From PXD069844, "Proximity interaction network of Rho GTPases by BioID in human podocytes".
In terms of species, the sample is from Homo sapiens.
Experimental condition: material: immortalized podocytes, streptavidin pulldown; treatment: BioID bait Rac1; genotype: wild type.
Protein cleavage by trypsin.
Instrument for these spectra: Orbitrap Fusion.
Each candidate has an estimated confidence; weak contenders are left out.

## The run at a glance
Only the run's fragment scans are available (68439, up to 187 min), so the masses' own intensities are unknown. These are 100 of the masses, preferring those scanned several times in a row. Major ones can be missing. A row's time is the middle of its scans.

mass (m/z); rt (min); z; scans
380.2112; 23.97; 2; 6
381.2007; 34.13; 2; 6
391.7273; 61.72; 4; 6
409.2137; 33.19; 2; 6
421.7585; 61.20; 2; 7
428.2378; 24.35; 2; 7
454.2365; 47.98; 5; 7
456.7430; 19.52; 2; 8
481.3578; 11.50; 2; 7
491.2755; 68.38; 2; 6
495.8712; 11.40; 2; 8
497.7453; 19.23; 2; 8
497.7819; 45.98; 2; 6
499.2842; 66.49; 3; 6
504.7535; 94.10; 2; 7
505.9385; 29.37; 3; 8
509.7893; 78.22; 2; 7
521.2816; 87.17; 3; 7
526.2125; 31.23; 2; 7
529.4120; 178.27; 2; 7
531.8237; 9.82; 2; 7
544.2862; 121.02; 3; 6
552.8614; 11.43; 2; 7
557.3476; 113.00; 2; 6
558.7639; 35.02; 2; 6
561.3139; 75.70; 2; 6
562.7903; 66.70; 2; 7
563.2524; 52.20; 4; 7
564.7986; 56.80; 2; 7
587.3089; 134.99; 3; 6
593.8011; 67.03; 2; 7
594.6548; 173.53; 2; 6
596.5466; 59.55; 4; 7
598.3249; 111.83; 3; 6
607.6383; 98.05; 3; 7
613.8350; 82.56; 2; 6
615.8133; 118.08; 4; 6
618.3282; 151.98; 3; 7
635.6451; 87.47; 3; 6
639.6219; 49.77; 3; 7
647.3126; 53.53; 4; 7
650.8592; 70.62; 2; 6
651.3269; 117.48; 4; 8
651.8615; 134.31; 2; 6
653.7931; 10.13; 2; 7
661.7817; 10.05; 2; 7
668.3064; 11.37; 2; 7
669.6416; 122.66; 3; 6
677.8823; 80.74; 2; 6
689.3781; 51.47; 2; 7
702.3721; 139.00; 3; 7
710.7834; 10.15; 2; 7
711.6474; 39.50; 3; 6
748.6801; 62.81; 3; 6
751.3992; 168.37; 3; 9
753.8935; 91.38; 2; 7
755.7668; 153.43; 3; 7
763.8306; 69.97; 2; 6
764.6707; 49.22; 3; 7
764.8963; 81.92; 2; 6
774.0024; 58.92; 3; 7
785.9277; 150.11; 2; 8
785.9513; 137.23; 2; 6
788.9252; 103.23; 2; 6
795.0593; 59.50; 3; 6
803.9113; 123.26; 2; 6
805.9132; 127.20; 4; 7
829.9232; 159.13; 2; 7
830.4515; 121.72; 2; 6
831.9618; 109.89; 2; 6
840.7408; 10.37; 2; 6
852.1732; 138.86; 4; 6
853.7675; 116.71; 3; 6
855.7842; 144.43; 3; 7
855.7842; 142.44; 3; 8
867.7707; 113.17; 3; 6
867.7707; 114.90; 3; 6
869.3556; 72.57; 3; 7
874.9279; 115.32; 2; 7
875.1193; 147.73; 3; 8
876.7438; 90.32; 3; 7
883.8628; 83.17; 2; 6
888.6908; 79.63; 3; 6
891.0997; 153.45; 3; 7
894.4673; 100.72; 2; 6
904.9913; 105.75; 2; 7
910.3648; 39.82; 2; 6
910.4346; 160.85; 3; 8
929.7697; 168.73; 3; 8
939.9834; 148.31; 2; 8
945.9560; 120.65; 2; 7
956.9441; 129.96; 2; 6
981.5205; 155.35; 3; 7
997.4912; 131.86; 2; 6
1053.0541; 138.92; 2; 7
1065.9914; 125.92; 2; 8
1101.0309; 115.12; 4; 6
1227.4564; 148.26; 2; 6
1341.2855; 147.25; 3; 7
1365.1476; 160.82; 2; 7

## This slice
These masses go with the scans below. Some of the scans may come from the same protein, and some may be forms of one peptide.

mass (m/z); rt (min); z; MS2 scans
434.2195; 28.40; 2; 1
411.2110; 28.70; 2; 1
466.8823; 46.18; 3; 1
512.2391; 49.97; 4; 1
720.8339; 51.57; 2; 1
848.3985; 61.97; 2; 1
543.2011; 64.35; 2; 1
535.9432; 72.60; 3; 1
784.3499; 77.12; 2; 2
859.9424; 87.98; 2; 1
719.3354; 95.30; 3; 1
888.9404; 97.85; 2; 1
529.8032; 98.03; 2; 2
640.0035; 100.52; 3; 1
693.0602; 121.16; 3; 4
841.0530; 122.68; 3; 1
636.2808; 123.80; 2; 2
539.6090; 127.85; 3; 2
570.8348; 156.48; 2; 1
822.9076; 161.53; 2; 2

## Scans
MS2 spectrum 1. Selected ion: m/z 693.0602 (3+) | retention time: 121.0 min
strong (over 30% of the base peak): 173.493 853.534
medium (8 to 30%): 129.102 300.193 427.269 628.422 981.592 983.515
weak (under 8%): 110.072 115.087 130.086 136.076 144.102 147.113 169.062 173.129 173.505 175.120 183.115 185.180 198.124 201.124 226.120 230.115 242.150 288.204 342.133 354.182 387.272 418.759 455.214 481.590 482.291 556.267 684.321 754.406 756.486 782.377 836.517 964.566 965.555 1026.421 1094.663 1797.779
Interpretation: LK[Carboxymethyl]PEDITQIQPQQLVLR
Posterior probability: 75%
Labelled peaks: y1 +R (175.120) | y2 +L (288.204) | y3 +V (387.272) | y5 +QL (628.422) | y6 +Q (756.486) | y7 +P (853.534) | y7++ (427.269) | y8 +Q (981.592) | y9 +I (1094.663) | b2 +LK[Carboxymethyl] (300.193) | b6 (754.406) | b8 +TQ (983.515) | y7-NH3 (836.517) | y7-NH3++ (418.759) | y8-NH3 (964.566) | int(QP-CO) (198.124) | int(QP) (226.120) | int(TQ) (230.115) | int(QI) (242.150) | int(PED) (342.133) | int(QPQ) (354.182) | int(PEDI) (455.214) | int(PEDIT) (556.267) | int(PEDITQ) (684.321)

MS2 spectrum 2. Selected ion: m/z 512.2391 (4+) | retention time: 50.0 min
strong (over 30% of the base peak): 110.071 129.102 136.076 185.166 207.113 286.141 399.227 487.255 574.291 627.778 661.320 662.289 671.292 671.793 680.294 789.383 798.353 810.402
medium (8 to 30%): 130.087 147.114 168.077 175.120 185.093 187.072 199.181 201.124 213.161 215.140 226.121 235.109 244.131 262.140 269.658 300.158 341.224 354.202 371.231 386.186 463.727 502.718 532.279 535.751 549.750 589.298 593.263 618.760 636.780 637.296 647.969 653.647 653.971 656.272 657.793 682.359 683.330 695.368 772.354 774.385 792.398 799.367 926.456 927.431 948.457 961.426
Interpretation: SPRPQSFC[Carboxymethyl]HSSSISPQDK
Posterior probability: 99%
Labelled peaks: y1 +K (147.114) | y2 +D (262.140) | y4 +PQ (487.255) | y4++ (244.131) | y5 +S (574.291) | y9 (948.457) | y17+++ (653.647) | b2 +SP (185.093) | b8 (961.426) | b9++ +H (549.750) | b10++ +S (593.263) | b11++ +S (636.780) | b12++ +S (680.294) | y1-H2O (129.102) | y1-NH3 (130.087) | b11-H2O++ (627.778) | b12-H2O++ (671.292) | b12-NH3++ (671.793) | immonium H (110.071)

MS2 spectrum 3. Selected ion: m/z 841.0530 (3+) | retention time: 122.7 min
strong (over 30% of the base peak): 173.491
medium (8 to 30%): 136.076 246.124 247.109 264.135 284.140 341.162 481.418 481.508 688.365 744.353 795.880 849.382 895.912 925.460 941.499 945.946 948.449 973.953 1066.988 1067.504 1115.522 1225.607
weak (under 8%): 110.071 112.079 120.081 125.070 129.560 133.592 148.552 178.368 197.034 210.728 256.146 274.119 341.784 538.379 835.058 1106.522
Interpretation: QYPWGVAEVENGEHC[Carboxymethyl]DFTILR
Posterior probability: 90%
Labelled peaks: y7 (925.460) | y13++ (795.880) | y15++ +AE (895.912) | y17++ +GV (973.953) | y18++ +W (1066.988) | y19++ +P (1115.522) | y19-H2O++ (1106.522) | b2-H2O (274.119) | a2 (264.135) | p-H2O+++ (835.058) | int(PWG) (341.162) | immonium H (110.071) | immonium F (120.081) | immonium Y (136.076)

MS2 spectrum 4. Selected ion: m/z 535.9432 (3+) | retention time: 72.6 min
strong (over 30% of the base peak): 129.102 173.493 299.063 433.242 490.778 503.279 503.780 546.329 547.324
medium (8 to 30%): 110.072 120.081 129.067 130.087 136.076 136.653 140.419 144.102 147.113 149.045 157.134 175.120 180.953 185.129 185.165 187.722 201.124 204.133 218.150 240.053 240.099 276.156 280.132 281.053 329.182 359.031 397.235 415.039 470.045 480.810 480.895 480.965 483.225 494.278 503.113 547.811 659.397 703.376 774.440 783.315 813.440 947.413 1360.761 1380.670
Interpretation: LKATQC[Carboxymethyl]EDLLSQAK
Posterior probability: 90%
Labelled peaks: y1 +K (147.113) | y2 +A (218.150) | y4 +SQ (433.242) | y5 +L (546.329) | y6 +L (659.397) | y7 +D (774.440) | b8 (947.413) | y1-H2O (129.102) | y1-NH3 (130.087) | y2-NH3 (201.124) | y3-NH3 (329.182)

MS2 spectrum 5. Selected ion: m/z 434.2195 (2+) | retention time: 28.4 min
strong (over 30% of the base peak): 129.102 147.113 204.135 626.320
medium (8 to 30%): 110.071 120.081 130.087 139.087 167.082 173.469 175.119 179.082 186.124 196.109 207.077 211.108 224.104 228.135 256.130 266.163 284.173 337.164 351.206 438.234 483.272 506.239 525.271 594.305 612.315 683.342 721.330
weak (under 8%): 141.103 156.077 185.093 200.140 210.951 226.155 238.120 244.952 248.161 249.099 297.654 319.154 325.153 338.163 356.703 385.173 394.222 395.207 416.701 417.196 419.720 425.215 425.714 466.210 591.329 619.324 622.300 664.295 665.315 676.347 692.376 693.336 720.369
Interpretation: [Formyl]-NLEAQHK
Posterior probability: 85%
Labelled peaks: y1 +K (147.113) | y2 +H (284.173) | y4 +AQ (483.272) | y5 +E (612.315) | b2 +[Formyl]-NL (256.130) | b3 +E (385.173) | b6 +AQH (721.330) | y1-H2O (129.102) | y1-NH3 (130.087) | y2-H2O (266.163) | y3-H2O (394.222) | y3-NH3 (395.207) | y5-H2O (594.305) | y5-H2O++ (297.654) | b2-H2O (238.120) | a2 (228.135) | a6 (693.336) | p-H2O++ (425.215) | p-NH3++ (425.714) | int(AQH) (337.164) | int(EAQH) (466.210) | immonium H (110.071)

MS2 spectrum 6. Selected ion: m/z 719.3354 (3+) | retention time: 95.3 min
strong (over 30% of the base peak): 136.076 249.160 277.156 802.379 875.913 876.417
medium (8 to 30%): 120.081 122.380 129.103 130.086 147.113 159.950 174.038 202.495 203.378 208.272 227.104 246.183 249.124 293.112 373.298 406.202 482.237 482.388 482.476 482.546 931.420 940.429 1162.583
Interpretation: IYEFPETDDEEENK[Carboxymethyl]LVK
Posterior probability: 35%
Labelled peaks: y1 +K (147.113) | y2 +V (246.183) | y13++ (802.379) | y14++ +F (875.913) | y15++ +E (940.429) | b2 +IY (277.156) | b3 +E (406.202) | y1-H2O (129.103) | y1-NH3 (130.086) | y15-H2O++ (931.420) | a2 (249.160) | int(PE) (227.104) | immonium F (120.081) | immonium Y (136.076) | y14++ isotope (876.417)

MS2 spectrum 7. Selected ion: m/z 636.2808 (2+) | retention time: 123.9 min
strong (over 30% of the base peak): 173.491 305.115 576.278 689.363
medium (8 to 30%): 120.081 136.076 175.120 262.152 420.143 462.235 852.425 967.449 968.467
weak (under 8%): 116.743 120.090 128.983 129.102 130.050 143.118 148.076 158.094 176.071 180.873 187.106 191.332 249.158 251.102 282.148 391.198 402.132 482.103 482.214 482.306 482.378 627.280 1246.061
Interpretation: [Formyl]-FEDYLNAESR
Posterior probability: 85%
Labelled peaks: y1 +R (175.120) | y2 +S (262.152) | y3 +E (391.198) | y4 +A (462.235) | y5 +N (576.278) | y6 +L (689.363) | y7 +Y (852.425) | y8 +D (967.449) | b1 +[Formyl]-F (176.071) | b2 +E (305.115) | b3 +D (420.143) | y1-NH3 (158.094) | b3-H2O (402.132) | a1 (148.076) | p-H2O++ (627.280) | immonium F (120.081) | immonium Y (136.076)

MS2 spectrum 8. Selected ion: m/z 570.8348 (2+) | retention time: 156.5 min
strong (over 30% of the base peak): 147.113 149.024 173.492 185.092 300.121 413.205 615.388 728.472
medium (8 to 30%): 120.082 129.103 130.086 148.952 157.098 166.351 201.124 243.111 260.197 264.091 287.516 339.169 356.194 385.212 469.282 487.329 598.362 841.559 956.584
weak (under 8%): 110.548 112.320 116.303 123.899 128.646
Interpretation: [Formyl]-GVDLLQNLIK
Posterior probability: 85%
Labelled peaks: y1 +K (147.113) | y2 +I (260.197) | y4 +NL (487.329) | y5 +Q (615.388) | y6 +L (728.472) | y7 +L (841.559) | y8 +D (956.584) | b2 +[Formyl]-GV (185.092) | b3 +D (300.121) | b4 +L (413.205) | y1-H2O (129.103) | y1-NH3 (130.086) | y5-NH3 (598.362) | a2 (157.098) | a4 (385.212) | int(QN) (243.111) | int(LQN) (356.194) | int(LLQN) (469.282)

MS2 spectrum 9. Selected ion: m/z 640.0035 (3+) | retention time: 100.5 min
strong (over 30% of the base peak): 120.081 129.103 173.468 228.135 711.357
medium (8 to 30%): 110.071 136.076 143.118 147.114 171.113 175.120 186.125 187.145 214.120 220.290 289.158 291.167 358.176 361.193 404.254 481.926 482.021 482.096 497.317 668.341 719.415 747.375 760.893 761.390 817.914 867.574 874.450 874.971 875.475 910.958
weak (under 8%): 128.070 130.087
Interpretation: VALNVSC[Carboxymethyl]ANLLDKDIGSK
Posterior probability: 90%
Labelled peaks: y1 +K (147.114) | y3 +GS (291.167) | y4 +I (404.254) | y8 (875.475) | y13++ (711.357) | y14++ +V (760.893) | y15++ +N (817.914) | y16++ +L (874.450) | b2 +VA (171.113) | b5 +LNV (497.317) | y1-H2O (129.103) | y1-NH3 (130.087) | a2 (143.118) | y14++ isotope (761.390)

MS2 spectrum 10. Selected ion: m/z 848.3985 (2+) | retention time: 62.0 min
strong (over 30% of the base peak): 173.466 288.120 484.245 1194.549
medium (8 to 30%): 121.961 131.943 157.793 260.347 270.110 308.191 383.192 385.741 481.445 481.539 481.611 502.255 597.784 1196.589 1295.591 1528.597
Interpretation: ADTLTPEEC[Carboxymethyl]QQFKK
Posterior probability: 60%
Labelled peaks: y9 (1194.549) | y9++ (597.784) | y10 +T (1295.591) | b3 +ADT (288.120) | b5 +LT (502.255) | b3-H2O (270.110) | b4-H2O (383.192) | b5-H2O (484.245)

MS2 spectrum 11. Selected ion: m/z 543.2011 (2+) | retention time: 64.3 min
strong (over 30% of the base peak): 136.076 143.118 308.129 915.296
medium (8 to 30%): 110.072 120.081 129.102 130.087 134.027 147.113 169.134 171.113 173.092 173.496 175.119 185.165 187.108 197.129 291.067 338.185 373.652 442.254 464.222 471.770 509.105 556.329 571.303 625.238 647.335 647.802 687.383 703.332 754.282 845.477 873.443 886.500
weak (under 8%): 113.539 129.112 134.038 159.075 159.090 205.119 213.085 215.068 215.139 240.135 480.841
Interpretation: GIC[Carboxymethyl]EC[Carboxymethyl]GVC[Carboxymethyl]K
Posterior probability: 99%
Labelled peaks: y1 +K (147.113) | y2 +C[Carboxymethyl] (308.129) | y4 +GV (464.222) | y5 +C[Carboxymethyl] (625.238) | y6 +E (754.282) | y7 +C[Carboxymethyl] (915.296) | b2 +GI (171.113) | y1-H2O (129.102) | y1-NH3 (130.087) | a2 (143.118) | int(C[Carboxymethyl]EC[Carboxymethyl]G) (509.105)

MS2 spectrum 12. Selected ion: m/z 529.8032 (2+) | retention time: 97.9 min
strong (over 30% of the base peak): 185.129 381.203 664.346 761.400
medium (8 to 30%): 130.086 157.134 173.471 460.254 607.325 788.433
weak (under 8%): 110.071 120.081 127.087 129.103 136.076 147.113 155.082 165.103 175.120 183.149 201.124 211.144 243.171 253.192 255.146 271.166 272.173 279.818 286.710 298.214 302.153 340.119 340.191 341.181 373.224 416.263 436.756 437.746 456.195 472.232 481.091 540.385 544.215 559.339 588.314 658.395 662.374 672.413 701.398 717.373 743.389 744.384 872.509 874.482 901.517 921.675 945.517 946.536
Interpretation: LALPGFSTPR
Posterior probability: 99%
Labelled peaks: y1 +R (175.120) | y2 +P (272.173) | y3 +T (373.224) | y4 +S (460.254) | y5 +F (607.325) | y6 +G (664.346) | y7 +P (761.400) | y7++ (381.203) | y8 +L (874.482) | y8++ (437.746) | y9 +A (945.517) | b2 +LA (185.129) | b3 +L (298.214) | y2-NH3 (255.146) | y7-H2O (743.389) | a2 (157.134) | int(PG-CO) (127.087) | int(PG) (155.082) | int(LP-CO) (183.149) | int(LP) (211.144) | int(PGF) (302.153) | immonium F (120.081)

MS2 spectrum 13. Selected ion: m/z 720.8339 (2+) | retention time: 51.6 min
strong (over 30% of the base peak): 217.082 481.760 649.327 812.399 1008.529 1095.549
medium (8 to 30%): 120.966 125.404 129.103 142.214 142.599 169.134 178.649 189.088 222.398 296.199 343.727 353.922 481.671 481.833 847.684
Interpretation: SEESPVYSNSSVR
Posterior probability: 90%
Labelled peaks: y6 (649.327) | y7 +Y (812.399) | y9 +PV (1008.529) | y10 +S (1095.549) | b2 +SE (217.082) | a2 (189.088)

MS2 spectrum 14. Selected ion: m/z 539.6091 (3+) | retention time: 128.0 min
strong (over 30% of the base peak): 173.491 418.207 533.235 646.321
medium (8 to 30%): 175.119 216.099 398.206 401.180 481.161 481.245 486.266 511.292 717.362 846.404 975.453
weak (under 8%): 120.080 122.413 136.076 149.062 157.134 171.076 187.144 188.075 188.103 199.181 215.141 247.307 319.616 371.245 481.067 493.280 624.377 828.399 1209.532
Interpretation: NTVTLLEEALDQDR
Posterior probability: 99%
Labelled peaks: y1 +R (175.119) | y3 +QD (418.207) | y4 +D (533.235) | y5 +L (646.321) | y6 +A (717.362) | y7 +E (846.404) | y8 +E (975.453) | b2 +NT (216.099) | y3-NH3 (401.180) | y7-H2O (828.399) | b4-H2O (398.206) | b5-H2O (511.292) | b6-H2O (624.377) | a2 (188.103) | int(TL-CO) (187.144) | int(TL) (215.141)

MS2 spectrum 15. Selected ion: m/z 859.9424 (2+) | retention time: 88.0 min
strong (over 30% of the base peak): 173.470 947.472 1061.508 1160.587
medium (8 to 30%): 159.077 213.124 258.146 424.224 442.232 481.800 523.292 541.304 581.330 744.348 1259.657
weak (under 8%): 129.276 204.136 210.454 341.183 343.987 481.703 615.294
Interpretation: SAVTTVVNPK[Biotin]YEGK
Posterior probability: 85%
Labelled peaks: y2 +GK (204.136) | y6 (947.472) | y7 +N (1061.508) | y8 +V (1160.587) | y9 +V (1259.657) | b2 +SA (159.077) | b3 +V (258.146) | b4-H2O (341.183) | b5-H2O (442.232) | b6-H2O (541.304) | int(PK[Biotin]YE) (744.348)

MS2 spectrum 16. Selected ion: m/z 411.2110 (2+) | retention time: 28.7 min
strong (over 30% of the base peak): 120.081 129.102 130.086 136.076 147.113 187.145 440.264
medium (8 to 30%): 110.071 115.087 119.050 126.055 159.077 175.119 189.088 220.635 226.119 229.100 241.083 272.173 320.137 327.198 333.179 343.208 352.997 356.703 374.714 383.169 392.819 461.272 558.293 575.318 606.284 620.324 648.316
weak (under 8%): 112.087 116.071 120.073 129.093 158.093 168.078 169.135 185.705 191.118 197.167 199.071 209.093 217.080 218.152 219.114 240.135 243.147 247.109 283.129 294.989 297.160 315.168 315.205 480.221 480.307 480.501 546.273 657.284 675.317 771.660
Interpretation: [Formyl]-AFNKGEK
Posterior probability: 80%
Labelled peaks: y1 +K (147.113) | y3 +GE (333.179) | y4 +K (461.272) | y5 +N (575.318) | b2 +[Formyl]-AF (247.109) | b5 +NKG (546.273) | b6 +E (675.317) | y1-H2O (129.102) | y1-NH3 (130.086) | y3-H2O (315.168) | y5-NH3 (558.293) | b2-H2O (229.100) | a2 (219.114) | immonium F (120.081)

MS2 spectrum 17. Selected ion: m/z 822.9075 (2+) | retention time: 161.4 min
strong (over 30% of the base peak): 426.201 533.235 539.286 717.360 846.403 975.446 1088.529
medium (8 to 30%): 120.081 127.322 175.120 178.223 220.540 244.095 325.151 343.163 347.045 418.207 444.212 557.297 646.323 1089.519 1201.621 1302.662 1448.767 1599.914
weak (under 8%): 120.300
Against scan 14, this peptide measures about 27.99 Da heavier. Shared peaks include scan 14's y1, y3, y4, y5, y6, y7 and y8. Moved by the same mass: that scan's b2 to 244.095.
Interpretation: [Formyl]-NTVTLLEEALDQDR
Posterior probability: 90%
Labelled peaks: y1 +R (175.120) | y3 +QD (418.207) | y4 +D (533.235) | y5 +L (646.323) | y6 +A (717.360) | y7 +E (846.403) | y8 +E (975.446) | y9 +L (1088.529) | y10 +L (1201.621) | y11 +T (1302.662) | b2 +[Formyl]-NT (244.095) | b3 +V (343.163) | b4 +T (444.212) | b5 +L (557.297) | b3-H2O (325.151) | b4-H2O (426.201) | b5-H2O (539.286)

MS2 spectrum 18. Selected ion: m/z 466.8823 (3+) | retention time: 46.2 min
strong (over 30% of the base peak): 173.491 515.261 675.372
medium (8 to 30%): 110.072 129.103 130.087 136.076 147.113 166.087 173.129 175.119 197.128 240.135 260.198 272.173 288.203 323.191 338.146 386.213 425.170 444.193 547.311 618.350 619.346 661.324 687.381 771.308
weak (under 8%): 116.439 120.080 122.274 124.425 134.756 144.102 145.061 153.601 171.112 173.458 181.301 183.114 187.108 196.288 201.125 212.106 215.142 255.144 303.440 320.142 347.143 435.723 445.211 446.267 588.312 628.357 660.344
Interpretation: KGC[Carboxymethyl]PPDDIENPR
Posterior probability: 99%
Labelled peaks: y1 +R (175.119) | y2 +P (272.173) | y3 +N (386.213) | y4 +E (515.261) | b3 +KGC[Carboxymethyl] (347.143) | b4 +P (444.193) | b7 +PDD (771.308) | y2-NH3 (255.144)

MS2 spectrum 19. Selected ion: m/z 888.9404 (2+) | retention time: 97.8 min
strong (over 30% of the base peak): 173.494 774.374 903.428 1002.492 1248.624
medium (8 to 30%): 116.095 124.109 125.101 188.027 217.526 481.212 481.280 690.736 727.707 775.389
Interpretation: EASLQFVVEPSEATNR
Posterior probability: 90%
Labelled peaks: y7 (774.374) | y8 +E (903.428) | y9 +V (1002.492) | y11 +FV (1248.624) | b7 (775.389)

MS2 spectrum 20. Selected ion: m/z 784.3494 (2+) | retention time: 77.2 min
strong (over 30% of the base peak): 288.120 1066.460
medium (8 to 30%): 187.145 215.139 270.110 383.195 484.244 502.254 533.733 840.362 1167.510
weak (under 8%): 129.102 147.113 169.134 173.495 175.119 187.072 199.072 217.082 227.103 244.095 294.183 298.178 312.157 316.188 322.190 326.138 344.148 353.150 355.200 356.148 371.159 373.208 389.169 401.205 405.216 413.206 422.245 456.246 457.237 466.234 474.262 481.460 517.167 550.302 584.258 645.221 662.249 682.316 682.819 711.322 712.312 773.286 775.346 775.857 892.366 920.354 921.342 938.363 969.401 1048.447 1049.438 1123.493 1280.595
Interpretation: ADTLTPEEC[Carboxymethyl]QQFK
Posterior probability: 99%
Labelled peaks: y1 +K (147.113) | y2 +F (294.183) | y3 +Q (422.245) | y4 +Q (550.302) | y5 +C[Carboxymethyl] (711.322) | y6 +E (840.362) | y7 +E (969.401) | y8 +P (1066.460) | y8++ (533.733) | y9 +T (1167.510) | y9++ (584.258) | y10 +L (1280.595) | b2 +AD (187.072) | b3 +T (288.120) | b4 +L (401.205) | b5 +T (502.254) | y1-H2O (129.102) | y3-NH3 (405.216) | y8-H2O (1048.447) | y8-NH3 (1049.438) | y11-H2O++ (682.316) | y11-NH3++ (682.819) | b3-H2O (270.110) | b4-H2O (383.195) | b5-H2O (484.244) | a4 (373.208) | a5 (474.262) | p-H2O++ (775.346) | int(TL-CO) (187.145) | int(DT-H2O) (199.072) | int(TL) (215.139) | int(DT) (217.082) | int(PE) (227.103) | int(TLT-H2O) (298.178) | int(TLT) (316.188) | int(PEE) (356.148) | int(PEEC[Carboxymethyl]) (517.167) | int(PEEC[Carboxymethyl]Q) (645.221) | int(PEEC[Carboxymethyl]QQ) (773.286)

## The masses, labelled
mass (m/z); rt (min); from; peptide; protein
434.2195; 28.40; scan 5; [Formyl]-NLEAQHK; SEPTIN7
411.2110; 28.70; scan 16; [Formyl]-AFNKGEK (uncertain); ITGB1, if the peptide is right
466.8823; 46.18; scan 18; KGC[Carboxymethyl]PPDDIENPR; ITGB1
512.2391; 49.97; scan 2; SPRPQSFC[Carboxymethyl]HSSSISPQDK; ASAP1
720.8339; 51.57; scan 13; SEESPVYSNSSVR; CENPC
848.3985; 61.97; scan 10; ADTLTPEEC[Carboxymethyl]QQFKK (uncertain); SEPTIN7, if the peptide is right
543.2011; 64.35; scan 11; GIC[Carboxymethyl]EC[Carboxymethyl]GVC[Carboxymethyl]K; ITGB1
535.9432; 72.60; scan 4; LKATQC[Carboxymethyl]EDLLSQAK; ASAP1
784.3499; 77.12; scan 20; ADTLTPEEC[Carboxymethyl]QQFK; SEPTIN7
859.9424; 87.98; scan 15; SAVTTVVNPK[Biotin]YEGK; ITGB1
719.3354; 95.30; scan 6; IYEFPETDDEEENK[Carboxymethyl]LVK (only a guess); SEPTIN7, if the peptide is right
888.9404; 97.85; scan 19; EASLQFVVEPSEATNR; CENPC
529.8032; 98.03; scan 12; LALPGFSTPR; ASAP1
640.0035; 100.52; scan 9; VALNVSC[Carboxymethyl]ANLLDKDIGSK; CPNE3
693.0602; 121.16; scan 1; LK[Carboxymethyl]PEDITQIQPQQLVLR (uncertain); ITGB1, if the peptide is right
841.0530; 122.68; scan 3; QYPWGVAEVENGEHC[Carboxymethyl]DFTILR; SEPTIN7
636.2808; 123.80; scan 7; [Formyl]-FEDYLNAESR; SEPTIN7
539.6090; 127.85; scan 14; NTVTLLEEALDQDR; ASAP1
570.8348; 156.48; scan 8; [Formyl]-GVDLLQNLIK; ASAP1 (or a close relative)
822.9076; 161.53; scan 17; [Formyl]-NTVTLLEEALDQDR; ASAP1

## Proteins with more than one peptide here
- Scans 2, 4, 8, 12, 14 and 17: 5 peptides of Arf-GAP with SH3 domain, ANK repeat and PH domain-containing protein 1 (ASAP1, Q9ULH1). These scans cover residues 55-68, 233-242, 680-693 and 733-760 of its 1129 residues. 1 of the peptides could also come from a close relative.
- Scans 3, 5, 7 and 20: 4 peptides of Septin-7 (SEPTIN7, Q16181). These scans cover residues 138-147, 196-208, 266-286 and 389-395 of its 437 residues. Scans 6 and 10 may belong here too.
- Scans 11, 15 and 18: 3 peptides of Integrin beta-1 (ITGB1, P05556). These scans cover residues 73-84, 611-619 and 785-798 of its 798 residues. Scans 1 and 16 may belong here too.
- Scans 13 and 19: 2 peptides of Centromere protein C (CENPC, Q03188). These scans cover residues 94-109 and 535-547 of its 943 residues.